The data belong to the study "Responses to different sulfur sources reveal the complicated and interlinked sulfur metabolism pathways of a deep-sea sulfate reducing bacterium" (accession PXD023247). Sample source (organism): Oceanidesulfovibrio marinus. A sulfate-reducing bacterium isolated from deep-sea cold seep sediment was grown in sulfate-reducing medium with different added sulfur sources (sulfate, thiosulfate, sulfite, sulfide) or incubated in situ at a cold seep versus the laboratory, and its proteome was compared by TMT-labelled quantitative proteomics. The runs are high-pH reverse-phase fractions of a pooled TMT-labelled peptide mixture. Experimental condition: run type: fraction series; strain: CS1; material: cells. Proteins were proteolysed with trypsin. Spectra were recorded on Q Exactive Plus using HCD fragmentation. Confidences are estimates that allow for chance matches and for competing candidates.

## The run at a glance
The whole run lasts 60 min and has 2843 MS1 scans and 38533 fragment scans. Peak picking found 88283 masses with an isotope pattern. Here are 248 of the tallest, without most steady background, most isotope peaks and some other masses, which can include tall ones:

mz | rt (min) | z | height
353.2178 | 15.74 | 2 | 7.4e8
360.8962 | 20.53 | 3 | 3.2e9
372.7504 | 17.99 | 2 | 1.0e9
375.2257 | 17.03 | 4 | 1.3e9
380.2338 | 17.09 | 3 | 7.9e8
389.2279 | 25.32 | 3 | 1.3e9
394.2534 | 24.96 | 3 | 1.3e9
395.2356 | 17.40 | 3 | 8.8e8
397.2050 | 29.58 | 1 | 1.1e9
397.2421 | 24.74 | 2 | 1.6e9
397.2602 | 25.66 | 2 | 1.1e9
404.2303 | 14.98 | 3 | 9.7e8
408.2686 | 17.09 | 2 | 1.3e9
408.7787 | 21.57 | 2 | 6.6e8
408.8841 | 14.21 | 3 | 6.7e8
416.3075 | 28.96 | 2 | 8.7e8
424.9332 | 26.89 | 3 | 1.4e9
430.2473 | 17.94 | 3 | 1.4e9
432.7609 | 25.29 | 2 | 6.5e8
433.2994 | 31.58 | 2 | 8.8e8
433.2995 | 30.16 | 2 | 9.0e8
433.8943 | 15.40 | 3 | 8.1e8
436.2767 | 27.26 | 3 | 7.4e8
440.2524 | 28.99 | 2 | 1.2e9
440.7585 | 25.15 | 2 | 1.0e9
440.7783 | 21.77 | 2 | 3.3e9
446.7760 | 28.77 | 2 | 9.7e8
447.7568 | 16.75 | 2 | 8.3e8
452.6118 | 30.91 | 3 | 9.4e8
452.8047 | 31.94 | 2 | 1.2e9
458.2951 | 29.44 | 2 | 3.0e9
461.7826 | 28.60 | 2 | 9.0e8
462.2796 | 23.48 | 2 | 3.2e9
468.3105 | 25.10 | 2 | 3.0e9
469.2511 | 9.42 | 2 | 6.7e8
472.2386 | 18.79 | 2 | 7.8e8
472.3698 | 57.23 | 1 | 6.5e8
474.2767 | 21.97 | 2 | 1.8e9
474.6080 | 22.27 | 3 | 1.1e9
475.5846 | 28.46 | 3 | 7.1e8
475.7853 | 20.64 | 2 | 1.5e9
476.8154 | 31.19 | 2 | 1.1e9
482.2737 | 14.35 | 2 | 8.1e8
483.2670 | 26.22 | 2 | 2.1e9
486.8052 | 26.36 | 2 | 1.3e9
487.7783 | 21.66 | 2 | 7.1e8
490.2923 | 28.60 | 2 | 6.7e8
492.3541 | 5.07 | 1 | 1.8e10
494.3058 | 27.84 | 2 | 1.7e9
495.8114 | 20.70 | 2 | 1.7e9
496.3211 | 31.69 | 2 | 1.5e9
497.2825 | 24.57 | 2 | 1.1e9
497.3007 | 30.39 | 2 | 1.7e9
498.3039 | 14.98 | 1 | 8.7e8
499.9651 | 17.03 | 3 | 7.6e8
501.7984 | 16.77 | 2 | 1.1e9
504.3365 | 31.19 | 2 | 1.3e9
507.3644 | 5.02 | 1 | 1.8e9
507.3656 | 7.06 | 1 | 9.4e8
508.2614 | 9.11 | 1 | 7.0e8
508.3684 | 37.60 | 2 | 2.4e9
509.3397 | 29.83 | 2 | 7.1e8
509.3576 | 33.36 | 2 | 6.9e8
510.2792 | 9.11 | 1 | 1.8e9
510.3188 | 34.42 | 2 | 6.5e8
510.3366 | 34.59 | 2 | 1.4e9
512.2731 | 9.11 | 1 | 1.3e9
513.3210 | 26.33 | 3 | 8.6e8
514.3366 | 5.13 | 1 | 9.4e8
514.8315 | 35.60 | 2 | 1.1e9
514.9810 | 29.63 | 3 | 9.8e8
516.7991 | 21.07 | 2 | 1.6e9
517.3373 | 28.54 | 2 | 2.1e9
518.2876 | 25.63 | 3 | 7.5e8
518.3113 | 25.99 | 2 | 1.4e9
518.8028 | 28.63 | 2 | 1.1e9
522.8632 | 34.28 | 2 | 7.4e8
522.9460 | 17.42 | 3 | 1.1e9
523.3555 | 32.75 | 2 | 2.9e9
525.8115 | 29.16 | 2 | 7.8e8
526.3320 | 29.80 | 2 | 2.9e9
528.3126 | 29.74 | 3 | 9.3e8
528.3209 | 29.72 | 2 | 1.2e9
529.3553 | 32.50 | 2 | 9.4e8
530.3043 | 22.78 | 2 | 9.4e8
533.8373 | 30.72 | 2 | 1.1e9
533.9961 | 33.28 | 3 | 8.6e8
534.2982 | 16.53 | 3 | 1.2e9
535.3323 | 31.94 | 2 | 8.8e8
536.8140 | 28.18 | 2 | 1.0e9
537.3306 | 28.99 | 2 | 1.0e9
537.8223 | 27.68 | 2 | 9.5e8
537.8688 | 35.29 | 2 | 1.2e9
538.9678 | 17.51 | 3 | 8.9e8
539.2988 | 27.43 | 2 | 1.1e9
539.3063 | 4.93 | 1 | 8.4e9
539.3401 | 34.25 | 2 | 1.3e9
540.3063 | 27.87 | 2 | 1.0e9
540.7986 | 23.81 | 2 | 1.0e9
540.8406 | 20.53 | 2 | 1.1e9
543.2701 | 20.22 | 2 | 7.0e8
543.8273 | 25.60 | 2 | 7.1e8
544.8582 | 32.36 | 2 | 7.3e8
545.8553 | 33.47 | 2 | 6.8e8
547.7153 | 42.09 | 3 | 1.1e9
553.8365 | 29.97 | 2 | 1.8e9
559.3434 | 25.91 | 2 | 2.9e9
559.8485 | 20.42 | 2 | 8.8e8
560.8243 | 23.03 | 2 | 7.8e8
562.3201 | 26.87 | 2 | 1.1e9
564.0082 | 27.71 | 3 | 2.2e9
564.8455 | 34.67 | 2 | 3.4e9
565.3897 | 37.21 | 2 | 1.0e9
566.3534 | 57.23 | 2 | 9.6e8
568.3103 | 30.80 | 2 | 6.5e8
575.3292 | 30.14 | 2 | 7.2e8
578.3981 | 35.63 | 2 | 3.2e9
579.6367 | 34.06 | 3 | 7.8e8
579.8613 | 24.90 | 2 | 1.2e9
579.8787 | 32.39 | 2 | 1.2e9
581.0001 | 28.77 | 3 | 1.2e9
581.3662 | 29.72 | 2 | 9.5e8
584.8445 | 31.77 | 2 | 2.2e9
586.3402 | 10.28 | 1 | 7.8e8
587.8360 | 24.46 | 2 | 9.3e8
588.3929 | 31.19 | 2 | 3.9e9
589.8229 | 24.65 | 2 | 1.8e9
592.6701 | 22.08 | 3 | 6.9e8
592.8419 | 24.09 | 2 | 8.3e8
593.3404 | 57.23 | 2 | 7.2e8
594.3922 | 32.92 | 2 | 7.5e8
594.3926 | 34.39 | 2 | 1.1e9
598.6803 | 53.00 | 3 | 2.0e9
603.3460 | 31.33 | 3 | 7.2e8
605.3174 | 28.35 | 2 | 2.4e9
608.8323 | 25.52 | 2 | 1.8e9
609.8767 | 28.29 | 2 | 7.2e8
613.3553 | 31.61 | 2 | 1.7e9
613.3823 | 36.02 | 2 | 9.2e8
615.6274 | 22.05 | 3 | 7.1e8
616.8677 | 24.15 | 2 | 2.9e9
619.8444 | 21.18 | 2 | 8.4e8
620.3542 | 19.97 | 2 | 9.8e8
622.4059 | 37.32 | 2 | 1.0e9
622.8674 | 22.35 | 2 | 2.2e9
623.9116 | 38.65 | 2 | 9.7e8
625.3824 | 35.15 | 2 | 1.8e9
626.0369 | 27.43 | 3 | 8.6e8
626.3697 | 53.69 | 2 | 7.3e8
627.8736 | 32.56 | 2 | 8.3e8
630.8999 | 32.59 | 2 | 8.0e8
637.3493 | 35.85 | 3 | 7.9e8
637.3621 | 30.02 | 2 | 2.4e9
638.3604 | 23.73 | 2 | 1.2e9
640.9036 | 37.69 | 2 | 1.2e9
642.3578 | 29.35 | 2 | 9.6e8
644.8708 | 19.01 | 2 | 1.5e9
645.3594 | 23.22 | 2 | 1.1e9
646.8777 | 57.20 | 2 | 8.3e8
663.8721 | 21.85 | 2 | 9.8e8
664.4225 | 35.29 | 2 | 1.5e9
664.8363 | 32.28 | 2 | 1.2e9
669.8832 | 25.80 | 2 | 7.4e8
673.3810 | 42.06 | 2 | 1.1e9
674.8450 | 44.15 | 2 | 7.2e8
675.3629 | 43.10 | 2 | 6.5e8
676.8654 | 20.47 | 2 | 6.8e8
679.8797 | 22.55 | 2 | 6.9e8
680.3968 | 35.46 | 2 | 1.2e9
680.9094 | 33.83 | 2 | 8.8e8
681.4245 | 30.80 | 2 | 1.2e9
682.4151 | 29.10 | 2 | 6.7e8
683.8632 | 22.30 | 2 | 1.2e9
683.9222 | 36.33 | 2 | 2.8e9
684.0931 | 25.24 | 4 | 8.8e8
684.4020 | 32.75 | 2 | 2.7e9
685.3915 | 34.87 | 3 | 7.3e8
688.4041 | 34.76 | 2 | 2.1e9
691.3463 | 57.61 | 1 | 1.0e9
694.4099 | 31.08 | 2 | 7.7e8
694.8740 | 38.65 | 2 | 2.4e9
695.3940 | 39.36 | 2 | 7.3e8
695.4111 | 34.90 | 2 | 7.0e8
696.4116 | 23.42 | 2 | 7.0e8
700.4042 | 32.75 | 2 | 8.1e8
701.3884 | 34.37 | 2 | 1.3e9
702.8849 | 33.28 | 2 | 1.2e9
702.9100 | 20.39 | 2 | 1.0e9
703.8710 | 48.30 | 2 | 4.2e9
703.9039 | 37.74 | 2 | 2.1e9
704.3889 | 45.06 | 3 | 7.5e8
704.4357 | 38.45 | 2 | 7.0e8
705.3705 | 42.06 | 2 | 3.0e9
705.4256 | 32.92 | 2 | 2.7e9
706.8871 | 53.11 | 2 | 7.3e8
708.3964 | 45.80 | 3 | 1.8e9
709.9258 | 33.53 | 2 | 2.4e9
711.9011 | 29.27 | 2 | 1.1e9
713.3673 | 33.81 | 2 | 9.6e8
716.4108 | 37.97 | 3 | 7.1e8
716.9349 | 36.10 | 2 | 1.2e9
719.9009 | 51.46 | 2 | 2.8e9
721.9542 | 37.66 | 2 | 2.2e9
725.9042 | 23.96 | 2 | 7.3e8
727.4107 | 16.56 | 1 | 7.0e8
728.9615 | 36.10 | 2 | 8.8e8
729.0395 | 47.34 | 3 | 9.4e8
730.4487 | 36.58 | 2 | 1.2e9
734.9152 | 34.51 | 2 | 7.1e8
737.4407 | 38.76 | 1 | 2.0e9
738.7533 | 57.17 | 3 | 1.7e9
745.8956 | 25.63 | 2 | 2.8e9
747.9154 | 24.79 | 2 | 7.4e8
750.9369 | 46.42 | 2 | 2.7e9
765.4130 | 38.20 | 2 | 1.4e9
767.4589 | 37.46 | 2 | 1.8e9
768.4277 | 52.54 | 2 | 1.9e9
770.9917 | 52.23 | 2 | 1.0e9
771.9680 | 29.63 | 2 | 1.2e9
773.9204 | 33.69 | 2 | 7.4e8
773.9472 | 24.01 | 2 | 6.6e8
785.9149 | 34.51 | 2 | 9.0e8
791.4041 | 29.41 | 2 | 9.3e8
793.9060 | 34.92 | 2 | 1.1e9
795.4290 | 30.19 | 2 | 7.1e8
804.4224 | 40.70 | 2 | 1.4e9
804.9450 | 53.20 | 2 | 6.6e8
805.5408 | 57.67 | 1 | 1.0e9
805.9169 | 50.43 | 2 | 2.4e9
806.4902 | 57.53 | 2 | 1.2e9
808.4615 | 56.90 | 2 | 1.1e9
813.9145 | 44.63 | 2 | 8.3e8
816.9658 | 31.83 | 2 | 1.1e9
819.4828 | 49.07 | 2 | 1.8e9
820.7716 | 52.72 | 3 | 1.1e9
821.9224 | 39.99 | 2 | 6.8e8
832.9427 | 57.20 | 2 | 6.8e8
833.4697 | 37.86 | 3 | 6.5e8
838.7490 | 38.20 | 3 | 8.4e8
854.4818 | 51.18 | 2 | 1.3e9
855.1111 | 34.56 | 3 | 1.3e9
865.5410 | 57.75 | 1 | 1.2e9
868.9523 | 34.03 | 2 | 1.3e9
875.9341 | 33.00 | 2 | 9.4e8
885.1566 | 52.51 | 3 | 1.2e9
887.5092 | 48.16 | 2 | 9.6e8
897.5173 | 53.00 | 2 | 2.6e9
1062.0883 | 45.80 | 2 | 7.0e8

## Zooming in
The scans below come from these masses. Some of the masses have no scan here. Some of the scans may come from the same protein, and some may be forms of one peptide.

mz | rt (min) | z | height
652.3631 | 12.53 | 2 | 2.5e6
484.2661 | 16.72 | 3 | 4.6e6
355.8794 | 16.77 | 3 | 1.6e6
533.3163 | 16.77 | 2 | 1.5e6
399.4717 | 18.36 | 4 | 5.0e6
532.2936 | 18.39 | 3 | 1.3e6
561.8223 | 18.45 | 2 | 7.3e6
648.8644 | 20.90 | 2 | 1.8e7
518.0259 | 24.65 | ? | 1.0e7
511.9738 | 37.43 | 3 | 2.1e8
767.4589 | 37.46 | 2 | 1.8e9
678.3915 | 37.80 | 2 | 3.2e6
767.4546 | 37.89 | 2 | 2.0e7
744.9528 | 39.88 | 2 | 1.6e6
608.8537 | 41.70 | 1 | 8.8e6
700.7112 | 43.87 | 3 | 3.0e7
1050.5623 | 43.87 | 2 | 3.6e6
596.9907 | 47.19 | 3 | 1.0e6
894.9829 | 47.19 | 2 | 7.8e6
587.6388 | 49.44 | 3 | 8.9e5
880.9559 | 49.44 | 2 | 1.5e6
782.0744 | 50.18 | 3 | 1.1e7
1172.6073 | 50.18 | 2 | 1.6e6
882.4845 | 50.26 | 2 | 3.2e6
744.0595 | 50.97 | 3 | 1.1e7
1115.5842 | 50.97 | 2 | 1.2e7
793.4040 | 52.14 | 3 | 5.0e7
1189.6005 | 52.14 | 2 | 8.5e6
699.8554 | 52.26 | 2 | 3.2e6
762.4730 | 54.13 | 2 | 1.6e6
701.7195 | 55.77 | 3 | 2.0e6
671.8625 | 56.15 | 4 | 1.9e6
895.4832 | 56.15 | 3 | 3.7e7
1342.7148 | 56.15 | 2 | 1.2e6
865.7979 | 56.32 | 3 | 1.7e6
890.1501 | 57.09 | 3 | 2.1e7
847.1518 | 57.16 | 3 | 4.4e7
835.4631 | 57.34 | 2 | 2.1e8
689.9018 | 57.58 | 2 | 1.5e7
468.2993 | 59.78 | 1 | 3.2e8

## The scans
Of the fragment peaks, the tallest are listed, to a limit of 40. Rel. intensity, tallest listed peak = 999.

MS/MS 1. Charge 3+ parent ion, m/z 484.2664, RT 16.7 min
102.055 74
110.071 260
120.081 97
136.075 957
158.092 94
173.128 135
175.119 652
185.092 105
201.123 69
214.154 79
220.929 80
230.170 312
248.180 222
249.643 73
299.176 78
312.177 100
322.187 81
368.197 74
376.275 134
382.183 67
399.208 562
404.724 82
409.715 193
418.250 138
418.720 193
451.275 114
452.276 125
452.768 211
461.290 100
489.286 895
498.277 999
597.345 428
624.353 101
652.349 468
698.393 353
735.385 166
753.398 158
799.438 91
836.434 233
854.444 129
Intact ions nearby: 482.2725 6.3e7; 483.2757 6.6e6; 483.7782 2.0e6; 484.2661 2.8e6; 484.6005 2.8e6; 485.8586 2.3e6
Peptide: (+229.16)-TSAYTTVVSHR
Certainty: 0.99
Source protein: Enolase (eno, A0A6P1ZJP1)
Ion assignments: 110.071 = immonium H, 136.075 = immonium Y, 158.092 = y1-NH3+, 173.128 = int. TV-CO, 175.119 = y1+, 201.123 = int. TV, 230.170 = tag ion, 249.643 = y4++, 299.176 = y5++, 312.177 = y2+, 382.183 = y3-NH3+, 399.208 = y3+, 418.250 = b2+, 461.290 = a3+, 489.286 = b3+, 498.277 = y4+, 597.345 = y5+, 624.353 = a4+, 652.349 = b4+, 698.393 = y6+, 735.385 = b5-H2O+, 753.398 = b5+, 799.438 = y7+, 836.434 = b6-H2O+, 854.444 = b6+

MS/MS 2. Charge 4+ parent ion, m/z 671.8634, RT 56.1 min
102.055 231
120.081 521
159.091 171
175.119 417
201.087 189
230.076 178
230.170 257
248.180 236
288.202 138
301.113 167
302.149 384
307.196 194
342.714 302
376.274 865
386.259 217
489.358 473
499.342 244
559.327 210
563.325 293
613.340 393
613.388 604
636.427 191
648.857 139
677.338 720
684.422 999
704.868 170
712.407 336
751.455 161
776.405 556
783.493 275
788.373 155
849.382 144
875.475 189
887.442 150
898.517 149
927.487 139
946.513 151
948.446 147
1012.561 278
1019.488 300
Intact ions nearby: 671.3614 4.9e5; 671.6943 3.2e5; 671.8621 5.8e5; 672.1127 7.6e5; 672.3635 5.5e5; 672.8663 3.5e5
Peptide: (+229.16)-GVLNAVDNINGEIAEAVVGM(+15.99)NAIR
Certainty: 0.99
Source protein: Enolase (eno, A0A6P1ZJP1)
Ion assignments: 102.055 = immonium E, 175.119 = y1+, 201.087 = int. AE, 230.076 = int. DN, 230.170 = tag ion, 288.202 = y2+, 301.113 = int. NGE, 302.149 = y5-NH3++, 386.259 = b2+, 499.342 = b3+, 613.340 = y6-CH4SO+, 613.388 = b4+, 677.338 = y6+, 684.422 = b5+, 712.407 = y7-CH4SO+, 776.405 = y7+, 783.493 = b6+, 875.475 = y8+, 898.517 = b7+, 946.513 = y9+, 1012.561 = b8+
Probable co-eluting peptide: (+229.16)-LM(+15.99)EDDVALEDFLK(+229.16) [z=3] - 376.274 = y1+, 489.358 = y2+, 636.427 = y3+, 751.455 = y4+, 849.382 = b5+, 948.446 = b6+, 1019.488 = b7+

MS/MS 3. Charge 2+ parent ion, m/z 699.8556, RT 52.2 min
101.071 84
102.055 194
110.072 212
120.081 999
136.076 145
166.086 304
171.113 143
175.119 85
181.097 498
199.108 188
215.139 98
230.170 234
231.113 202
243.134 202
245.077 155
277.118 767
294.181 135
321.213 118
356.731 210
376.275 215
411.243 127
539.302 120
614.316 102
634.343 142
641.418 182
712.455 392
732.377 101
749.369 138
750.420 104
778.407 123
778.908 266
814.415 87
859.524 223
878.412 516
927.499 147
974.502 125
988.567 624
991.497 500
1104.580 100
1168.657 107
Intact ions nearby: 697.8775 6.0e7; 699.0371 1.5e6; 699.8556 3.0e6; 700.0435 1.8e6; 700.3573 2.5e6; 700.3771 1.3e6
Peptide: (+229.16)-TM(+15.99)GVDELIEF
Certainty: 0.99
Source protein: Enolase (eno, A0A6P1ZJP1)
Ion assignments: 102.055 = immonium E, 120.081 = immonium F, 166.086 = y1+, 230.170 = tag ion, 277.118 = y2-H2O+, 634.343 = b4+, 749.369 = b5+, 814.415 = b6-CH4SO+, 878.412 = b6+, 927.499 = b7-CH4SO+, 991.497 = b7+, 1104.580 = b8+

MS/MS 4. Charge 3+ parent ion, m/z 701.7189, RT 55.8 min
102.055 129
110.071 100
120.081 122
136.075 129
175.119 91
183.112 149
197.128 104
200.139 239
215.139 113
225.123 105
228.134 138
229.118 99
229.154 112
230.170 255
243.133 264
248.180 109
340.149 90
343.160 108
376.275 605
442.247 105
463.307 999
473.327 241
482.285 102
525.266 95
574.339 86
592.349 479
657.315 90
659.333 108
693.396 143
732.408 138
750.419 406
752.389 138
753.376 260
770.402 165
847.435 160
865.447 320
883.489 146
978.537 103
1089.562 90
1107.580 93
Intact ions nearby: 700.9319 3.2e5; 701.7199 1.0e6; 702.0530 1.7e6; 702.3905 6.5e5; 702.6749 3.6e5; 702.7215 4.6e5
Peptide: QVSLDNLLIELDGTESK(+229.16)
Certainty: 0.99
Source protein: Enolase (eno, A0A6P1ZJP1)
Ion assignments: 102.055 = immonium E, 200.139 = a2+, 215.139 = int. IE-CO, 225.123 = int. IE-H2O, 228.134 = b2+, 229.118 = int. LD, 230.170 = tag ion, 243.133 = int. IE, 343.160 = int. LDN, 376.275 = y1+, 463.307 = y2+, 525.266 = b5-H2O+, 574.339 = y3-H2O+, 592.349 = y3+, 657.315 = b6+, 693.396 = y4+, 732.408 = y5-H2O+, 750.419 = y5+, 752.389 = b7-H2O+, 753.376 = b7-NH3+, 770.402 = b7+, 847.435 = y6-H2O+, 865.447 = y6+, 883.489 = b8+, 978.537 = y7+, 1089.562 = y8-H2O+, 1107.580 = y8+

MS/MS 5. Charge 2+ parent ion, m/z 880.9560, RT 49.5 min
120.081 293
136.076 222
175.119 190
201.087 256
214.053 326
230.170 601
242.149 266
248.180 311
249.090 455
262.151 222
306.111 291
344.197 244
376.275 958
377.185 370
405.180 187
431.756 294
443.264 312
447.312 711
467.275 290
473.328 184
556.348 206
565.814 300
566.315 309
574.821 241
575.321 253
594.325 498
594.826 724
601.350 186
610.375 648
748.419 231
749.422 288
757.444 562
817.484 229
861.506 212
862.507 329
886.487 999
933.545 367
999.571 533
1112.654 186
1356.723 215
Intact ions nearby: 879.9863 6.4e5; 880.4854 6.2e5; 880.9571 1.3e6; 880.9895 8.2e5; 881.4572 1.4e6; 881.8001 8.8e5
Peptide: TM(+15.99)GVDELIEFYAK(+229.16)
Certainty: 0.99
Source protein: Enolase (eno, A0A6P1ZJP1)
Ion assignments: 120.081 = immonium F, 136.076 = immonium Y, 230.170 = tag ion, 249.090 = b2+, 306.111 = b3+, 376.275 = y1+, 377.185 = a4+, 405.180 = b4+, 447.312 = y2+, 610.375 = y3+, 757.444 = y4+, 886.487 = y5+, 999.571 = y6+, 1112.654 = y7+, 1356.723 = y9+

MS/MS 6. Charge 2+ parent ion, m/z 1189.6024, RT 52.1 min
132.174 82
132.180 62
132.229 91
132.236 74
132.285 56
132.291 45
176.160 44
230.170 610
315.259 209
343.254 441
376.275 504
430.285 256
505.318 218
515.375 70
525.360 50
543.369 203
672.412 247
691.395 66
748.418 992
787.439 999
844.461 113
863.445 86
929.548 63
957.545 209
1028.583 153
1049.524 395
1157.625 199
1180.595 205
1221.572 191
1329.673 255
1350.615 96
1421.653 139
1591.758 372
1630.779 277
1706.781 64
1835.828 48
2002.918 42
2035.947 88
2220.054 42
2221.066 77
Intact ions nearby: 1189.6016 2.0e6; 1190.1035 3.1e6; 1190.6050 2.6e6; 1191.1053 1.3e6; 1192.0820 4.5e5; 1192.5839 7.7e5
Peptide: (+229.16)-ISIEDGLAEGDWDGWEK(+229.16)
Certainty: 0.99
Source protein: Enolase (eno, A0A6P1ZJP1)
Ion assignments: 230.170 = tag ion, 315.259 = a1+, 343.254 = b1+, 376.275 = y1+, 430.285 = b2+, 505.318 = y2+, 515.375 = a3+, 525.360 = b3-H2O+, 543.369 = b3+, 672.412 = b4+, 691.395 = y3+, 748.418 = y4+, 787.439 = b5+, 844.461 = b6+, 863.445 = y5+, 929.548 = a7+, 957.545 = b7+, 1028.583 = b8+, 1049.524 = y6+, 1157.625 = b9+, 1180.595 = p-H2O++, 1221.572 = y8+, 1329.673 = b11+, 1350.615 = y9+, 1421.653 = y10+, 1591.758 = y12+, 1630.779 = b13+, 1706.781 = y13+, 1835.828 = y14+, 2002.918 = b16+, 2035.947 = y16+

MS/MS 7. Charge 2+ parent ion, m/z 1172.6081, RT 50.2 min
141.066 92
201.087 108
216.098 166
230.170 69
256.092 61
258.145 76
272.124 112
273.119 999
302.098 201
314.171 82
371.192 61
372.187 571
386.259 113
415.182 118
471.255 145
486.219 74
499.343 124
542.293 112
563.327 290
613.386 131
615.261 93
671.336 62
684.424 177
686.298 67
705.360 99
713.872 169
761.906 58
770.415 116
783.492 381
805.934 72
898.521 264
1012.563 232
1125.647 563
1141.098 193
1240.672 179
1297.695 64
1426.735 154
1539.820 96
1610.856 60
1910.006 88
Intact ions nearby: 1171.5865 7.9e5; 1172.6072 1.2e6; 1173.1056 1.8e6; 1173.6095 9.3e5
Compared with scan 2, this peptide measures about 340.22 Da lighter. Recurring here: that scan's b2+, b3+, b4+, b5+, b6+, b7+ and b8+.
Peptide: (+229.16)-GVLNAVDNINGEIAEAVVGM(+15.99)N
Certainty: 0.90
Source protein: Enolase (eno, A0A6P1ZJP1)
Ion assignments: 216.098 = y2-CH4SO+, 230.170 = tag ion, 272.124 = int. AEA, 273.119 = y3-CH4SO+, 314.171 = int. EIA, 371.192 = int. GEIA, 372.187 = y4-CH4SO+, 386.259 = b2+, 471.255 = y5-CH4SO+, 499.343 = b3+, 542.293 = y6-CH4SO+, 613.386 = b4+, 671.336 = y7-CH4SO+, 684.424 = b5+, 783.492 = b6+, 898.521 = b7+, 1012.563 = b8+, 1125.647 = b9+

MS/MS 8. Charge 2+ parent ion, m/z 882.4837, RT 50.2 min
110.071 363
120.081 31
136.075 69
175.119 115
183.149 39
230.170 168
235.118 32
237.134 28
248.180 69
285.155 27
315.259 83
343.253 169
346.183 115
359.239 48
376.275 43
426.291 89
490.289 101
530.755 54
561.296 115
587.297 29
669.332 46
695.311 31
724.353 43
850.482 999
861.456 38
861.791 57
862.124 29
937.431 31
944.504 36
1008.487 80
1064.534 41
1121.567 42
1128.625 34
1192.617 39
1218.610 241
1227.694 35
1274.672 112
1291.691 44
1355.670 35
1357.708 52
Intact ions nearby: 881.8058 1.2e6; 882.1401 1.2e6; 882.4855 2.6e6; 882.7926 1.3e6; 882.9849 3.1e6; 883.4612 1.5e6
Peptide: (+229.16)-LM(+15.99)PIGAETFAEALR
Certainty: 0.75
Source protein: Enolase (eno, A0A6P1ZJP1), if the peptide is right
Ion assignments: 120.081 = immonium F, 175.119 = y1+, 230.170 = tag ion, 315.259 = a1+, 343.253 = b1+, 359.239 = y3+, 426.291 = b2-CH4SO+, 490.289 = b2+, 850.482 = p-CH4SO++, 1064.534 = y10+, 1274.672 = y12+, 1357.708 = y13-CH4SO+

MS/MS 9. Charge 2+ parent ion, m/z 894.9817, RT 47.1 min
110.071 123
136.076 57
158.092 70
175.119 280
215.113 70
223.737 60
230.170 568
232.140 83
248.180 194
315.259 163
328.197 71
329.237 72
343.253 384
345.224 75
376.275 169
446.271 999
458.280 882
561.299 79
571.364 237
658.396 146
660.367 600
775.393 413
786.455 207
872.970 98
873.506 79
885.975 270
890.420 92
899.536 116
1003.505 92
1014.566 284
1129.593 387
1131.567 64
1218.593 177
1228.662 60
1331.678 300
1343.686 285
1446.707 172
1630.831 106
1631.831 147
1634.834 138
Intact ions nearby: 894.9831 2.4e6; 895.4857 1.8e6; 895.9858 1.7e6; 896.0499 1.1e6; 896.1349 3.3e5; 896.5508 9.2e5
Peptide: (+229.16)-LDLSQIDDVDTLGR
Certainty: 0.99
Source protein: Cyclic nucleotide-binding protein (DQK91_15115, A0A6P1ZHI2)
Ion assignments: 158.092 = y1-NH3+, 175.119 = y1+, 215.113 = y2-NH3+, 230.170 = tag ion, 232.140 = y2+, 315.259 = a1+, 328.197 = y3-NH3+, 343.253 = b1+, 345.224 = y3+, 446.271 = y4+, 458.280 = b2+, 561.299 = y5+, 571.364 = b3+, 658.396 = b4+, 660.367 = y6+, 775.393 = y7+, 786.455 = b5+, 885.975 = p-H2O++, 890.420 = y8+, 899.536 = b6+, 1003.505 = y9+, 1014.566 = b7+, 1129.593 = b8+, 1131.567 = y10+, 1218.593 = y11+, 1228.662 = b9+, 1331.678 = y12+, 1343.686 = b10+, 1446.707 = y13+

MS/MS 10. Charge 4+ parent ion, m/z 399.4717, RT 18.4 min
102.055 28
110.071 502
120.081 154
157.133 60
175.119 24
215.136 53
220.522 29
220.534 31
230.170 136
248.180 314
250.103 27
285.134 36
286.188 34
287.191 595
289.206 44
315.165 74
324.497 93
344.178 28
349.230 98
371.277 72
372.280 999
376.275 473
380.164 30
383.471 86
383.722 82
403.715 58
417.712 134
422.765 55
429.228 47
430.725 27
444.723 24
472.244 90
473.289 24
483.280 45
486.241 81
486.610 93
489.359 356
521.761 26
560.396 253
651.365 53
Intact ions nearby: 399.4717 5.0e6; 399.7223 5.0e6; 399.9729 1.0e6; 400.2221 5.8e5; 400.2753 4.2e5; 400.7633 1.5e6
Peptide: (+229.16)-M(+15.99)GSETFHALK(+229.16)
Certainty: 0.99
Source protein: Enolase (eno, A0A6P1ZJP1)
Ion assignments: 102.055 = immonium E, 110.071 = immonium H, 120.081 = immonium F, 230.170 = tag ion, 349.230 = y4++, 376.275 = y1+, 383.471 = p-CH4SO++++, 383.722 = p-CH4SO++++ isotope, 422.765 = y5++, 473.289 = y6++, 489.359 = y2+, 560.396 = y3+

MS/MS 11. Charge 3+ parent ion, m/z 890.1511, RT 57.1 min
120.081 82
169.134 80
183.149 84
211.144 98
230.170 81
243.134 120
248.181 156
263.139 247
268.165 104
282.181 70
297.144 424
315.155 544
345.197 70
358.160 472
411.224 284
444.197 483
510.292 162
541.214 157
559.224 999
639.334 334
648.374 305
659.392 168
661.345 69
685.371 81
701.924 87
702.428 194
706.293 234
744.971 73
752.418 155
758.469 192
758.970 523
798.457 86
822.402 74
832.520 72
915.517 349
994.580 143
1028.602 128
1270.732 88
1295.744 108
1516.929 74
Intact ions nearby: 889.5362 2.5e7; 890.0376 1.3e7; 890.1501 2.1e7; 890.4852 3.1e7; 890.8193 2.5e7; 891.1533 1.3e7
Peptide: (+229.16)-GVLNAVDNINGEIAEAVVGMNAIR
Certainty: 0.60
Source protein: Enolase (eno, A0A6P1ZJP1), if the peptide is right
Ion assignments: 230.170 = tag ion, 661.345 = y6+

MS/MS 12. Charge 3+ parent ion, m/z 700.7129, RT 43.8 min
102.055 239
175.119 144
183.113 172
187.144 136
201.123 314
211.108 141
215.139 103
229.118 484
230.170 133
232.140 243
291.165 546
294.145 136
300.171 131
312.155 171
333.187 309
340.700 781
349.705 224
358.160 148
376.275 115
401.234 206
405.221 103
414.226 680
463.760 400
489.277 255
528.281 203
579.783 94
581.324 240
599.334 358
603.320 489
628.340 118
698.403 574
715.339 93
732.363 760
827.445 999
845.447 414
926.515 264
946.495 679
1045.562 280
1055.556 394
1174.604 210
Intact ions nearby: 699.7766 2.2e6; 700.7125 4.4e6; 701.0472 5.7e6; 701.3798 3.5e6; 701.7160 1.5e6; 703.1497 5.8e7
Peptide: (+229.16)-GNPTVEVEVTLENGVTGR
Certainty: 0.99
Source protein: Enolase (eno, A0A6P1ZJP1)
Ion assignments: 102.055 = immonium E, 175.119 = y1+, 183.113 = int. TV-H2O, 187.144 = int. TL-CO, 201.123 = int. TV, 211.108 = int. VE-H2O, 215.139 = int. TL, 229.118 = int. VE, 230.170 = tag ion, 232.140 = y2+, 333.187 = y3+, 358.160 = int. EVE, 401.234 = b2+, 414.226 = y8-H2O++, 489.277 = y5+, 581.324 = b4-H2O+, 599.334 = b4+, 603.320 = y6+, 628.340 = y12-H2O++, 698.403 = b5+, 715.339 = y7-NH3+, 732.363 = y7+, 827.445 = b6+, 845.447 = y8+, 926.515 = b7+, 946.495 = y9+, 1045.562 = y10+, 1055.556 = b8+, 1174.604 = y11+

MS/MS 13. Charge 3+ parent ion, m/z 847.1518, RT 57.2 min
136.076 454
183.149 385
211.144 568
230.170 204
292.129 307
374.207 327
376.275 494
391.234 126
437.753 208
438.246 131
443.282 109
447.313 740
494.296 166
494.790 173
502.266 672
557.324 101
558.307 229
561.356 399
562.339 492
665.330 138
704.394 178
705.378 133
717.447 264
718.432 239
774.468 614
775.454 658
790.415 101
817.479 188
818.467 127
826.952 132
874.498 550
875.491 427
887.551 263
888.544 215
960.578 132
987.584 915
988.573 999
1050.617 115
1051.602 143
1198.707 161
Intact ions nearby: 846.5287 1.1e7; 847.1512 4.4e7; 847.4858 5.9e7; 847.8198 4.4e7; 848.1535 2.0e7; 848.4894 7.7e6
Peptide: (+229.16)-AAAN(+0.98)FLGLPLYQYLGGVNAK(+229.16)
Certainty: 0.80
Next best: (+229.16)-AAANFLGLPLYQ(+0.98)YLGGVNAK(+229.16), 0.05; (+229.16)-AAANFLGLPLYQYLGGVN(+0.98)AK(+229.16), 0.05
Too few site-determining ions to place the modification firmly.
Source protein: Enolase (eno, A0A6P1ZJP1)
Ion assignments (best match): 136.076 = immonium Y, 183.149 = int. LP-CO, 211.144 = int. LP, 230.170 = tag ion, 292.129 = int. YQ, 374.207 = int. PLY, 376.275 = y1+, 443.282 = b3+, 447.313 = y2+, 502.266 = int. PLYQ, 558.307 = b4+, 561.356 = y3+, 665.330 = int. PLYQY, 705.378 = b5+, 717.447 = y5+, 774.468 = y6+, 818.467 = b6+, 875.491 = b7+, 887.551 = y7+, 960.578 = a8+, 988.573 = b8+, 1050.617 = y8+, 1198.707 = b10+

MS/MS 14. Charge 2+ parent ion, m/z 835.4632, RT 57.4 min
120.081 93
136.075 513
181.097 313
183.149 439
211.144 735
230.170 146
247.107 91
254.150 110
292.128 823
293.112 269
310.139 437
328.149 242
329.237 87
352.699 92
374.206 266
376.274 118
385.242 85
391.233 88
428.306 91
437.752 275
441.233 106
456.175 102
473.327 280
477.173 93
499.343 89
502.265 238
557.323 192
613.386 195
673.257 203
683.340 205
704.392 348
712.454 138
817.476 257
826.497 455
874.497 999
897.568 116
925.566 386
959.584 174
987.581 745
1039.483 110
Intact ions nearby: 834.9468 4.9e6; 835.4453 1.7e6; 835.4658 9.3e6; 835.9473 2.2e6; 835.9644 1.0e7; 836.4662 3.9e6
Peptide: (+229.16)-AAANFLGLPLYQY
Certainty: 0.99
Source protein: Enolase (eno, A0A6P1ZJP1)
Ion assignments: 120.081 = immonium F, 136.075 = immonium Y, 230.170 = tag ion, 292.128 = y2-H2O+, 293.112 = y2-NH3+, 310.139 = y2+, 374.206 = int. PLY, 456.175 = y3-NH3+, 502.265 = int. PLYQ, 557.323 = b4+, 683.340 = y5+, 704.392 = b5+, 817.476 = b6+, 874.497 = b7+, 959.584 = a8+, 987.581 = b8+

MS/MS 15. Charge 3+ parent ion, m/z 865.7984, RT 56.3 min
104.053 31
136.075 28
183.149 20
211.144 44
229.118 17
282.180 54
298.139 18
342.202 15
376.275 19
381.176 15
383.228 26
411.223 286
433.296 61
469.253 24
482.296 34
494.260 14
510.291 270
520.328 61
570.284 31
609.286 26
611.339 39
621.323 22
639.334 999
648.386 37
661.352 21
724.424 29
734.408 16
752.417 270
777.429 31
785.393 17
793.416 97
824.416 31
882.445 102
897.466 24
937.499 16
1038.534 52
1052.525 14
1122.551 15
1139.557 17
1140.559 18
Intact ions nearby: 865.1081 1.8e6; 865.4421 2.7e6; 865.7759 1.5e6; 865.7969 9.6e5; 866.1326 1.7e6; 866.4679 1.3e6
Peptide: AGDLDIAQILPPDAIDSLEQSGK(+229.16)
Certainty: 0.90
Source protein: ABC transporter substrate-binding protein (E8L03_19535, A0ABX6NJW6)
Ion assignments: 376.275 = y1+, 433.296 = y2+, 520.328 = y3+, 648.386 = y4+, 777.429 = y5+, 793.416 = y13++, 897.466 = b9+

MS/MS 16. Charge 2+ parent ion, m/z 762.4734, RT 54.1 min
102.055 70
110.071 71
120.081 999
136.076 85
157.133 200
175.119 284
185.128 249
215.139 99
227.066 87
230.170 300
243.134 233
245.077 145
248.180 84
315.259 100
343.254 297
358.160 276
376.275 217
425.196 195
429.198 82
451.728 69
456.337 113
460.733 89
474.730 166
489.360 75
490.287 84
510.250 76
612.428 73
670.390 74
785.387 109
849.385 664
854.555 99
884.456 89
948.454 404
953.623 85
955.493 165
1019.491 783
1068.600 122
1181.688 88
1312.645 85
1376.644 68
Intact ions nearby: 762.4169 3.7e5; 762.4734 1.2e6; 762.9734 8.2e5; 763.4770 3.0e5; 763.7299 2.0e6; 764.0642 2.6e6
Peptide: (+229.16)-LIGVIEVPLADR
Certainty: 0.99
Source protein: Cyclic nucleotide-binding protein (DQK91_15115, A0A6P1ZHI2)
Ion assignments: 102.055 = immonium E, 175.119 = y1+, 230.170 = tag ion, 315.259 = a1+, 343.254 = b1+, 456.337 = b2+, 612.428 = b4+, 670.390 = y6+, 854.555 = b6+, 953.623 = b7+, 1068.600 = y10+, 1181.688 = y11+

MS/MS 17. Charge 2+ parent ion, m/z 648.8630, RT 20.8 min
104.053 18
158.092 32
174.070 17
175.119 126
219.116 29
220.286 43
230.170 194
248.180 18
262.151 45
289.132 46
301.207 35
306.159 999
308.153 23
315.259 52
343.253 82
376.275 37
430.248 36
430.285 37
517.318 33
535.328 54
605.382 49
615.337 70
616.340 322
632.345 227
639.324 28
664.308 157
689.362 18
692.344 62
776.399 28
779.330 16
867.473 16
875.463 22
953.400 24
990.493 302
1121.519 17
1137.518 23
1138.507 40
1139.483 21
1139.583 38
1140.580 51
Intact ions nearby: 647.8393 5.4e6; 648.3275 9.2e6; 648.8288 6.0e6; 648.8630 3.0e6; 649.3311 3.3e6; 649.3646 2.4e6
Peptide: (+229.16)-AEFDQTK(+229.16)
Certainty: 0.90
Source protein: ABC transporter substrate-binding protein (E8L03_19535, A0ABX6NJW6)
Ion assignments: 230.170 = tag ion, 301.207 = b1+, 376.275 = y1+, 430.248 = b2+, 605.382 = y3+, 692.344 = b4+, 867.473 = y5+

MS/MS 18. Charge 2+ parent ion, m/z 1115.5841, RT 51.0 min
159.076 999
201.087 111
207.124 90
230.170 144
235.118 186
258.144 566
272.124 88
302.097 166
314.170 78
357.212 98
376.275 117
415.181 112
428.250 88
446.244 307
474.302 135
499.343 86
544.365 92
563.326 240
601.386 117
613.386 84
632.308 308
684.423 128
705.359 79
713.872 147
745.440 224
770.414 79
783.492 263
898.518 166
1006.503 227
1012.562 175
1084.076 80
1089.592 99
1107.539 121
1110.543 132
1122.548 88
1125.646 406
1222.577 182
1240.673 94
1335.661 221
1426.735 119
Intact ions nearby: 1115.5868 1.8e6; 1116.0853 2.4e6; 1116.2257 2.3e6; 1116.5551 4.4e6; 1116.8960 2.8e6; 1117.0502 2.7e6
Relative to scan 7, this peptide measures about 114.05 Da lighter. Recurring here: scan 7's b3+, b4+, b5+, b6+, b7+, b8+ and b9+.
Peptide: (+229.16)-GVLNAVDNINGEIAEAVVGM(+15.99)
Certainty: 0.90
Source protein: Enolase (eno, A0A6P1ZJP1)
Ion assignments: 159.076 = y2-CH4SO+, 230.170 = tag ion, 258.144 = y3-CH4SO+, 357.212 = y4-CH4SO+, 428.250 = y5-CH4SO+, 499.343 = b3+, 613.386 = b4+, 684.423 = b5+, 783.492 = b6+, 898.518 = b7+, 1012.562 = b8+, 1125.646 = b9+

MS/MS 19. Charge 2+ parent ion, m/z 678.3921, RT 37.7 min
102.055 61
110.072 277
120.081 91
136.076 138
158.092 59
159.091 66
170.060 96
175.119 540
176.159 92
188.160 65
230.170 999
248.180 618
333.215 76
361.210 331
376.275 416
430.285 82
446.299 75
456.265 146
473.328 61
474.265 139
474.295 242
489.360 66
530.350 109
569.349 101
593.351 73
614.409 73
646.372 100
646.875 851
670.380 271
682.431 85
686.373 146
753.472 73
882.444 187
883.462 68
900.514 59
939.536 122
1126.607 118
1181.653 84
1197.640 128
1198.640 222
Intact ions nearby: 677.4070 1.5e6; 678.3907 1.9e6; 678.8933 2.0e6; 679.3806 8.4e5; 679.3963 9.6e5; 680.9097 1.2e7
Peptide: (+229.16)-PEILAEGIER
Certainty: 0.99
Source protein: Enolase (eno, A0A6P1ZJP1)
Ion assignments: 102.055 = immonium E, 158.092 = y1-NH3+, 175.119 = y1+, 230.170 = tag ion, 456.265 = b2+, 474.265 = y4+, 569.349 = b3+, 682.431 = b4+, 753.472 = b5+, 900.514 = y8+, 939.536 = b7+, 1181.653 = b9+

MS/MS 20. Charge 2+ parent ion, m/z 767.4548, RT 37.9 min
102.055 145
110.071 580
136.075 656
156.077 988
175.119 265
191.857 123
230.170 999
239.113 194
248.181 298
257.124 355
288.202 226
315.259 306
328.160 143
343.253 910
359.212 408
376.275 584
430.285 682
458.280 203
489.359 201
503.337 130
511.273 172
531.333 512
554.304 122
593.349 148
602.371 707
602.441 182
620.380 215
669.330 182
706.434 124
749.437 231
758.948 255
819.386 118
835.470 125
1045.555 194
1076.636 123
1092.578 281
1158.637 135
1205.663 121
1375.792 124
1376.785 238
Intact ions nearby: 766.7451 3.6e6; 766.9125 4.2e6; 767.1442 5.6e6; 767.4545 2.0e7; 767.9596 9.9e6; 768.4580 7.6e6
Peptide: (+229.16)-EVC(+57.02)NSILIK(+229.16)
Certainty: 0.90
Source protein: Enolase (eno, A0A6P1ZJP1)
Ion assignments: 102.055 = immonium E, 230.170 = tag ion, 359.212 = b1+, 376.275 = y1+, 430.285 = a2+, 458.280 = b2+, 489.359 = y2+, 602.441 = y3+, 758.948 = p-NH3++, 819.386 = b5+, 1045.555 = b7+, 1076.636 = y7+, 1158.637 = b8+

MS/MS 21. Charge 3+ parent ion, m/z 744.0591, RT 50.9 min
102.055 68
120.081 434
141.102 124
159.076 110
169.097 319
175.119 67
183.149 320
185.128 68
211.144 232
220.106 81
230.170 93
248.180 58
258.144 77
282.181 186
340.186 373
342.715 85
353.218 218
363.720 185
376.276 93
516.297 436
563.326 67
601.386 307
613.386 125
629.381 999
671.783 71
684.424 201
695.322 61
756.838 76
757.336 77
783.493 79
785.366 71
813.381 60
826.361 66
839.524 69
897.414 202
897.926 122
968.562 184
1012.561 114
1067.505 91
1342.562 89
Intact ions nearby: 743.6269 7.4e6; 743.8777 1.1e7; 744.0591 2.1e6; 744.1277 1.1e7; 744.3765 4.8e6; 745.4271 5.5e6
The same neutral mass as scan 18, at another charge and at about the same time. Recurring here: that scan's b4+, b5+, b6+ and b8+.
Peptide: (+229.16)-GVLNAVDNINGEIAEAVVGM(+15.99)
Certainty: 0.60
Source protein: Enolase (eno, A0A6P1ZJP1), if the peptide is right
Ion assignments: 102.055 = immonium E, 159.076 = y2-CH4SO+, 230.170 = tag ion, 258.144 = y3-CH4SO+, 613.386 = b4+, 684.424 = b5+, 783.493 = b6+, 1012.561 = b8+

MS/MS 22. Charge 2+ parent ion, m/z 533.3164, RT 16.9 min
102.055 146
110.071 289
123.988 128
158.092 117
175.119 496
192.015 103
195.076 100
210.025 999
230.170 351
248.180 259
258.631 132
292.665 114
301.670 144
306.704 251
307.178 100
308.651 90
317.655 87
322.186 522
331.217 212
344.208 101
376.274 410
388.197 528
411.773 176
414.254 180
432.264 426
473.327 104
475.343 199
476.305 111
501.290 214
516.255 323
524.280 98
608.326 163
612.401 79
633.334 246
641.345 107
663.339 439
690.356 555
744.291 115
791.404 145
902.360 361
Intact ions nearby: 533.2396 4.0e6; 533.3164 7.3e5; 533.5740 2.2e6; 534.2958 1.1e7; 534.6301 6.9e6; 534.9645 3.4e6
Peptide: DGAPLHVK(+229.16)
Certainty: 0.98
Source protein: ABC transporter substrate-binding protein (E8L03_19535, A0ABX6NJW6)
Ion assignments: 110.071 = immonium H, 230.170 = tag ion, 376.274 = y1+, 411.773 = y5++, 475.343 = y2+, 612.401 = y3+, 690.356 = b7+

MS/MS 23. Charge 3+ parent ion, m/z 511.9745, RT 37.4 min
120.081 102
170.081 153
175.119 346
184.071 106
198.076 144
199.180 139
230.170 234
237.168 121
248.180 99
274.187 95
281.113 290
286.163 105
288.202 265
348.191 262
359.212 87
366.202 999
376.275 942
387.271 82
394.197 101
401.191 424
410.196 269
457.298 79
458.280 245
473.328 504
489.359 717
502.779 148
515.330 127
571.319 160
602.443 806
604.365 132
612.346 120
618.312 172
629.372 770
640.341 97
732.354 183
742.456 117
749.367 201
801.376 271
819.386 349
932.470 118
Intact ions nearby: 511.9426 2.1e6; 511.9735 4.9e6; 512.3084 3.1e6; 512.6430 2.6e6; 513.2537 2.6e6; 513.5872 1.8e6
Same neutral mass as scan 20, at another charge. Shared peaks include that scan's b1+, b2+, b5+, y1+, y2+ and y3+.
Peptide: (+229.16)-EVC(+57.02)NSILIK(+229.16)
Certainty: 0.99
Source protein: Enolase (eno, A0A6P1ZJP1)
Ion assignments: 230.170 = tag ion, 359.212 = b1+, 376.275 = y1+, 458.280 = b2+, 489.359 = y2+, 602.443 = y3+, 618.312 = b3+, 732.354 = b4+, 801.376 = b5-H2O+, 819.386 = b5+, 932.470 = b6+

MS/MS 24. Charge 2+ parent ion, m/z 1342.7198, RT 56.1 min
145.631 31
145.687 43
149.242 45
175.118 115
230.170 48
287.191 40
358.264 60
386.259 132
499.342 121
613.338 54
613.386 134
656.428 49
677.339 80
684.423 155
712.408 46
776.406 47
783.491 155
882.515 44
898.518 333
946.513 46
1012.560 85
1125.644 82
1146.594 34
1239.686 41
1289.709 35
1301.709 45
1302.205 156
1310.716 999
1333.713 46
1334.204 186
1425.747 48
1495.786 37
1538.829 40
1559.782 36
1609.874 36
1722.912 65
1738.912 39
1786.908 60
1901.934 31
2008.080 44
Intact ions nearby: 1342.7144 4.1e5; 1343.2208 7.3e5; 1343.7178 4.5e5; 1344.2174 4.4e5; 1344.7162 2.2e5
The same neutral mass as scan 2, at another charge and at about the same time. Recurring here: that scan's b5+, b6+, b7+, b8+, y1+, y6+, y7+ and y9+.
Peptide: (+229.16)-GVLNAVDNINGEIAEAVVGM(+15.99)NAIR
Certainty: 0.99
Source protein: Enolase (eno, A0A6P1ZJP1)
Ion assignments: 175.118 = y1+, 230.170 = tag ion, 287.191 = b1+, 358.264 = a2+, 386.259 = b2+, 499.342 = b3+, 613.338 = y6-CH4SO+, 613.386 = b4+, 656.428 = a5+, 677.339 = y6+, 684.423 = b5+, 712.408 = y7-CH4SO+, 776.406 = y7+, 783.491 = b6+, 882.515 = y9-CH4SO+, 898.518 = b7+, 946.513 = y9+, 1012.560 = b8+, 1125.644 = b9+, 1146.594 = y11+, 1239.686 = b10+, 1310.716 = p-CH4SO++, 1333.713 = p-H2O++, 1334.204 = p-NH3++, 1425.747 = b12+, 1495.786 = y15-CH4SO+, 1538.829 = b13+, 1559.782 = y15+, 1609.874 = b14+, 1722.912 = y17-CH4SO+, 1738.912 = b15+, 1786.908 = y17+, 1901.934 = y18+, 2008.080 = b18+

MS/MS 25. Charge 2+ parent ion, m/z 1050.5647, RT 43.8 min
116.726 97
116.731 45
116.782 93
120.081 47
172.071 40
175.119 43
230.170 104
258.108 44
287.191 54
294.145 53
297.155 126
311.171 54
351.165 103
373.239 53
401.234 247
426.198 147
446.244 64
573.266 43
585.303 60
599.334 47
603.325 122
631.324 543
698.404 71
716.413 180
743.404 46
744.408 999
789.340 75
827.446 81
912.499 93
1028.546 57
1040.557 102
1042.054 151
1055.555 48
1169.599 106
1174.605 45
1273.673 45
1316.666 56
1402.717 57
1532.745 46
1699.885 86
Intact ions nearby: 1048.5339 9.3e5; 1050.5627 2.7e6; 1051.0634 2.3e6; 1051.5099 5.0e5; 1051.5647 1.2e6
The same neutral mass as scan 12, at another charge and at about the same time. Recurring here: scan 12's b2+, b4+, b5+, b6+, b8+, y1+, y6+ and y11+.
Peptide: (+229.16)-GNPTVEVEVTLENGVTGR
Certainty: 0.99
Source protein: Enolase (eno, A0A6P1ZJP1)
Ion assignments: 175.119 = y1+, 230.170 = tag ion, 287.191 = b1+, 373.239 = a2+, 401.234 = b2+, 599.334 = b4+, 603.325 = y6+, 698.404 = b5+, 827.446 = b6+, 1042.054 = p-NH3++, 1055.555 = b8+, 1174.605 = y11+, 1273.673 = y12+, 1402.717 = y13+, 1699.885 = y16+

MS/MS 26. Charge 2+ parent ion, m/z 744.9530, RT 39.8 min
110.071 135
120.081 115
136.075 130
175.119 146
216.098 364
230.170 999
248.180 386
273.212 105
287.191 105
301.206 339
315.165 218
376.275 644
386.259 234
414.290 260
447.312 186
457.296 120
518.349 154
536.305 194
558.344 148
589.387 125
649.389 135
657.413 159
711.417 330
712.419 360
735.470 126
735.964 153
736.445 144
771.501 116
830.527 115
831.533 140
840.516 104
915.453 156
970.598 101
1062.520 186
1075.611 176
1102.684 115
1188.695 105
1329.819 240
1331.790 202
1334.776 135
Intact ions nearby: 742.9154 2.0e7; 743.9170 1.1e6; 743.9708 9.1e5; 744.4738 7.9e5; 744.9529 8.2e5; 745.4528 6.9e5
Peptide: (+229.16)-AIGANALLC(+57.02)K(+229.16)
Certainty: 0.99
Source protein: Cyclic nucleotide-binding protein (DQK91_15115, A0A6P1ZHI2)
Ion assignments: 230.170 = tag ion, 273.212 = a1+, 301.206 = b1+, 376.275 = y1+, 414.290 = b2+, 536.305 = y2+, 649.389 = y3+, 840.516 = b7+, 1075.611 = y8+, 1188.695 = y9+
Probable co-eluting peptide: (+229.16)-GVATVLQAAAK(+229.16) [z=2] - 386.259 = b2+, 447.312 = y2+, 457.296 = b3+, 518.349 = y3+, 558.344 = b4+, 589.387 = y4+, 657.413 = b5+, 830.527 = y6+

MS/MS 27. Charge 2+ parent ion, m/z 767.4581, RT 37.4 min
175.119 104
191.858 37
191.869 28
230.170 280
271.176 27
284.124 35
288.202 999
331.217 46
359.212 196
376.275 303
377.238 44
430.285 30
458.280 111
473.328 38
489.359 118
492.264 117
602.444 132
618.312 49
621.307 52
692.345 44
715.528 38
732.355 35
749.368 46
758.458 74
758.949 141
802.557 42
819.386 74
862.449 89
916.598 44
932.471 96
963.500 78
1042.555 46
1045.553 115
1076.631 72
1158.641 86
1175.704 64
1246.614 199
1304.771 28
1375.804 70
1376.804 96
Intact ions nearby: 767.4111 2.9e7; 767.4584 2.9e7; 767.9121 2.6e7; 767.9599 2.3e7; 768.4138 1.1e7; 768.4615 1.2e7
The same neutral mass as scan 23, in a different charge state and at about the same time. The peaks in common include that scan's b2+, b3+, b4+, b5+, b6+, y1+, y2+ and y3+.
Peptide: (+229.16)-EVC(+57.02)NSILIK(+229.16)
Certainty: 0.99
Source protein: Enolase (eno, A0A6P1ZJP1)
Ion assignments: 230.170 = tag ion, 331.217 = a1+, 359.212 = b1+, 376.275 = y1+, 430.285 = a2+, 458.280 = b2+, 489.359 = y2+, 602.444 = y3+, 618.312 = b3+, 715.528 = y4+, 732.355 = b4+, 758.458 = p-H2O++, 758.949 = p-NH3++, 802.557 = y5+, 819.386 = b5+, 916.598 = y6+, 932.471 = b6+, 1045.553 = b7+, 1076.631 = y7+, 1158.641 = b8+, 1175.704 = y8+
Probable co-eluting peptide: (+229.16)-FDEAGITPADIR [z=2] - 175.119 = y1+, 288.202 = y2+, 492.264 = b2+, 621.307 = b3+, 692.345 = b4+, 749.368 = b5+, 862.449 = b6+, 963.500 = b7+, 1042.555 = y10+, 1246.614 = b10+

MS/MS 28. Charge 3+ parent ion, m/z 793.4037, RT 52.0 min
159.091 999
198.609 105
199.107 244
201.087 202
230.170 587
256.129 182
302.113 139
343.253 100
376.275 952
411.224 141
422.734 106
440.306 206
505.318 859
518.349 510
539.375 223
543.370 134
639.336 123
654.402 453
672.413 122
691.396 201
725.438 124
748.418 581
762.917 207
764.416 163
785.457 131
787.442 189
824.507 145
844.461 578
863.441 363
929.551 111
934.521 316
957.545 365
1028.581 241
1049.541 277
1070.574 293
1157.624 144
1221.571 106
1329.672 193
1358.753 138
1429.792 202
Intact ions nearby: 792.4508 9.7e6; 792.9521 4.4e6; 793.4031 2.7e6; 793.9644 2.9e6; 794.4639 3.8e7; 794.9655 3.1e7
Same neutral mass as scan 6, in a different charge state and at about the same time. Shared peaks include that scan's b9+, b11+, y1+, y2+, y3+, y4+, y5+ and y8+.
Peptide: (+229.16)-ISIEDGLAEGDWDGWEK(+229.16)
Certainty: 0.99
Source protein: Enolase (eno, A0A6P1ZJP1)
Ion assignments: 159.091 = immonium W, 201.087 = int. AE, 230.170 = tag ion, 302.113 = int. DW, 343.253 = b1+, 376.275 = y1+, 505.318 = y2+, 543.370 = b3+, 654.402 = b4-H2O+, 672.413 = b4+, 691.396 = y3+, 748.418 = y4+, 787.442 = b5+, 844.461 = b6+, 863.441 = y5+, 929.551 = a7+, 957.545 = b7+, 1028.581 = b8+, 1157.624 = b9+, 1221.571 = y8+, 1329.672 = b11+

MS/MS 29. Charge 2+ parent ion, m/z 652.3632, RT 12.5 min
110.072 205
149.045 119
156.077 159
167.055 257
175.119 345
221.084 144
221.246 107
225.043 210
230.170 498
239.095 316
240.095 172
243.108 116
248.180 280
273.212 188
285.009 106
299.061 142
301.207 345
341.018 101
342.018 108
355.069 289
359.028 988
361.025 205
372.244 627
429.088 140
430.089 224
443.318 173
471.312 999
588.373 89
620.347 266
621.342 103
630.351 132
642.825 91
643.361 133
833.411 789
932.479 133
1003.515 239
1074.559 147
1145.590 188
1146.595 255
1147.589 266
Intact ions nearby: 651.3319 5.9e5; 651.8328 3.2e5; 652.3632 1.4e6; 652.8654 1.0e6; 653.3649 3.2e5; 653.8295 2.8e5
Peptide: (+229.16)-AAVPSGASTGTR
Certainty: 0.90
Source protein: Enolase (eno, A0A6P1ZJP1)
Ion assignments: 175.119 = y1+, 230.170 = tag ion, 273.212 = a1+, 301.207 = b1+, 372.244 = b2+, 443.318 = a3+, 471.312 = b3+, 643.361 = p-H2O++, 833.411 = y9+, 932.479 = y10+, 1003.515 = y11+

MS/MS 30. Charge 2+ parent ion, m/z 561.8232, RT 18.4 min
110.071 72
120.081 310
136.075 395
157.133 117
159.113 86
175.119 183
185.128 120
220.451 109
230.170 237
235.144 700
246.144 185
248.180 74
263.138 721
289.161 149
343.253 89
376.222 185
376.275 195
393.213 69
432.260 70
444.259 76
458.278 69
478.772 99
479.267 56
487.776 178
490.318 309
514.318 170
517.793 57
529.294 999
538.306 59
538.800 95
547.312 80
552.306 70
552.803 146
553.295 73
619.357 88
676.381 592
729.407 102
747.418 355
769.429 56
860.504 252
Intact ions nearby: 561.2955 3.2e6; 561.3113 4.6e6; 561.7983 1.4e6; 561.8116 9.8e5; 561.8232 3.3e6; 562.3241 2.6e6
Peptide: YVLAGENK(+229.16)
Certainty: 0.99
Source protein: Enolase (eno, A0A6P1ZJP1)
Ion assignments: 136.075 = immonium Y, 157.133 = int. LA-CO, 185.128 = int. LA, 230.170 = tag ion, 235.144 = a2+, 263.138 = b2+, 376.222 = b3+, 376.275 = y1+, 490.318 = y2+, 619.357 = y3+, 676.381 = y4+, 729.407 = y5-H2O+, 747.418 = y5+, 860.504 = y6+

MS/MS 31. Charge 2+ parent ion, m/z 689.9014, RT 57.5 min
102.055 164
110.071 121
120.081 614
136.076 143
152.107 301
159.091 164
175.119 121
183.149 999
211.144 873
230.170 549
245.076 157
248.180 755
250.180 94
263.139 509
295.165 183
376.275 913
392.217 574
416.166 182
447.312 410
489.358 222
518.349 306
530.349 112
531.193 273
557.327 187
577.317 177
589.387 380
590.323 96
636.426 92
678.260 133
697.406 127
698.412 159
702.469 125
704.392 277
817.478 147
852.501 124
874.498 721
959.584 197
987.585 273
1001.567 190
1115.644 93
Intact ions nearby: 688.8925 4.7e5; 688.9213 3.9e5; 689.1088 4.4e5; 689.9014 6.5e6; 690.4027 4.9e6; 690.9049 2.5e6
Against scan 14, the neutral mass is about 291.12 Da lighter. Shared peaks include that scan's b4+, b5+, b6+, b7+ and b8+. Shifted by that mass: that scan's y5+ to 392.217 (y3+ here).
Peptide: (+229.16)-AAANFLGLPLY
Certainty: 0.99
Source protein: Enolase (eno, A0A6P1ZJP1)
Ion assignments: 120.081 = immonium F, 136.076 = immonium Y, 230.170 = tag ion, 295.165 = y2+, 392.217 = y3+, 557.327 = b4+, 704.392 = b5+, 817.478 = b6+, 874.498 = b7+, 959.584 = a8+, 987.585 = b8+

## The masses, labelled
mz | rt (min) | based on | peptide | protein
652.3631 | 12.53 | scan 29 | (+229.16)-AAVPSGASTGTR | eno
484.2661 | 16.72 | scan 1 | (+229.16)-TSAYTTVVSHR | eno
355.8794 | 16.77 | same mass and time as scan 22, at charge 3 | DGAPLHVK(+229.16) | ABC transporter substrate-binding protein (A0ABX6NJW6)
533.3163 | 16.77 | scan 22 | DGAPLHVK(+229.16) | ABC transporter substrate-binding protein (A0ABX6NJW6)
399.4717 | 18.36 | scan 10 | (+229.16)-M(+15.99)GSETFHALK(+229.16) | eno
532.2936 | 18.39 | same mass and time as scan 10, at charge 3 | (+229.16)-M(+15.99)GSETFHALK(+229.16) | eno
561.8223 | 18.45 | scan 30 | YVLAGENK(+229.16) | eno
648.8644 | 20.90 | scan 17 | (+229.16)-AEFDQTK(+229.16) | ABC transporter substrate-binding protein (A0ABX6NJW6)
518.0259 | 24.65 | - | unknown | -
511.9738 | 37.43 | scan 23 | (+229.16)-EVC(+57.02)NSILIK(+229.16) | eno
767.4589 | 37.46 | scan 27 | (+229.16)-EVC(+57.02)NSILIK(+229.16) | eno
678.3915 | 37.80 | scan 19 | (+229.16)-PEILAEGIER | eno
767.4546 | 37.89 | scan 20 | (+229.16)-EVC(+57.02)NSILIK(+229.16) | eno
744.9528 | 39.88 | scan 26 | (+229.16)-AIGANALLC(+57.02)K(+229.16) | Cyclic nucleotide-binding protein (A0A6P1ZHI2)
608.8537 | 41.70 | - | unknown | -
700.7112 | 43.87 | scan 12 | (+229.16)-GNPTVEVEVTLENGVTGR | eno
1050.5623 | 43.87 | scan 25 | (+229.16)-GNPTVEVEVTLENGVTGR | eno
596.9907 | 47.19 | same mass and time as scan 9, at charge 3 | (+229.16)-LDLSQIDDVDTLGR | Cyclic nucleotide-binding protein (A0A6P1ZHI2)
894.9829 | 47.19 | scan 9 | (+229.16)-LDLSQIDDVDTLGR | Cyclic nucleotide-binding protein (A0A6P1ZHI2)
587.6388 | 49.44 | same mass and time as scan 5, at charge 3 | TM(+15.99)GVDELIEFYAK(+229.16) | eno
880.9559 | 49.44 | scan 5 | TM(+15.99)GVDELIEFYAK(+229.16) | eno
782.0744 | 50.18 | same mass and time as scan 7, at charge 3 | (+229.16)-GVLNAVDNINGEIAEAVVGM(+15.99)N | eno
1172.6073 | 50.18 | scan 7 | (+229.16)-GVLNAVDNINGEIAEAVVGM(+15.99)N | eno
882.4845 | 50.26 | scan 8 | (+229.16)-LM(+15.99)PIGAETFAEALR (uncertain) | eno, if the peptide is right
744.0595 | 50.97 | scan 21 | (+229.16)-GVLNAVDNINGEIAEAVVGM(+15.99) (uncertain) | eno, if the peptide is right
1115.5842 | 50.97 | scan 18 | (+229.16)-GVLNAVDNINGEIAEAVVGM(+15.99) | eno
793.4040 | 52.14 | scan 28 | (+229.16)-ISIEDGLAEGDWDGWEK(+229.16) | eno
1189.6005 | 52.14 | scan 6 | (+229.16)-ISIEDGLAEGDWDGWEK(+229.16) | eno
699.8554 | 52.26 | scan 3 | (+229.16)-TM(+15.99)GVDELIEF | eno
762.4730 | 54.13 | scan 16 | (+229.16)-LIGVIEVPLADR | Cyclic nucleotide-binding protein (A0A6P1ZHI2)
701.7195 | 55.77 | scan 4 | QVSLDNLLIELDGTESK(+229.16) | eno
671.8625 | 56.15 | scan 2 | (+229.16)-GVLNAVDNINGEIAEAVVGM(+15.99)NAIR | eno
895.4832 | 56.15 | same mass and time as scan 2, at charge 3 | (+229.16)-GVLNAVDNINGEIAEAVVGM(+15.99)NAIR | eno
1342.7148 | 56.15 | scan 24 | (+229.16)-GVLNAVDNINGEIAEAVVGM(+15.99)NAIR | eno
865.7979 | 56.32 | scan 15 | AGDLDIAQILPPDAIDSLEQSGK(+229.16) | ABC transporter substrate-binding protein (A0ABX6NJW6)
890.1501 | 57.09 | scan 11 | (+229.16)-GVLNAVDNINGEIAEAVVGMNAIR (uncertain) | eno, if the peptide is right
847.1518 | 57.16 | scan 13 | (+229.16)-AAAN(+0.98)FLGLPLYQYLGGVNAK(+229.16) (site uncertain) | eno
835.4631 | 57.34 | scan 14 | (+229.16)-AAANFLGLPLYQY | eno
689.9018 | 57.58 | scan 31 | (+229.16)-AAANFLGLPLY | eno
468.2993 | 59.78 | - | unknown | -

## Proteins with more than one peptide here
- Scans 1, 2, 3, 4, 5, 6, 7, 10, 12, 13, 14, 18, 19, 20, 23, 24, 25, 27, 28, 29, 30 and 31: 17 peptides of Enolase (eno, A0A6P1ZJP1). These scans cover residues 17-46, 63-103, 121-140, 181-190, 254-274, 282-298, 319-337 and 356-366 of its 436 residues. Scans 8, 11 and 21 may belong here too.
- Scans 9, 16 and 26: 3 peptides of Cyclic nucleotide-binding protein (DQK91_15115, A0A6P1ZHI2). These scans cover residues 208-221, 362-373 and 553-562 of its 785 residues.
- Scans 15, 17 and 22: 3 peptides of ABC transporter substrate-binding protein (E8L03_19535, A0ABX6NJW6). These scans cover residues 229-251, 350-357 and 456-462 of its 517 residues.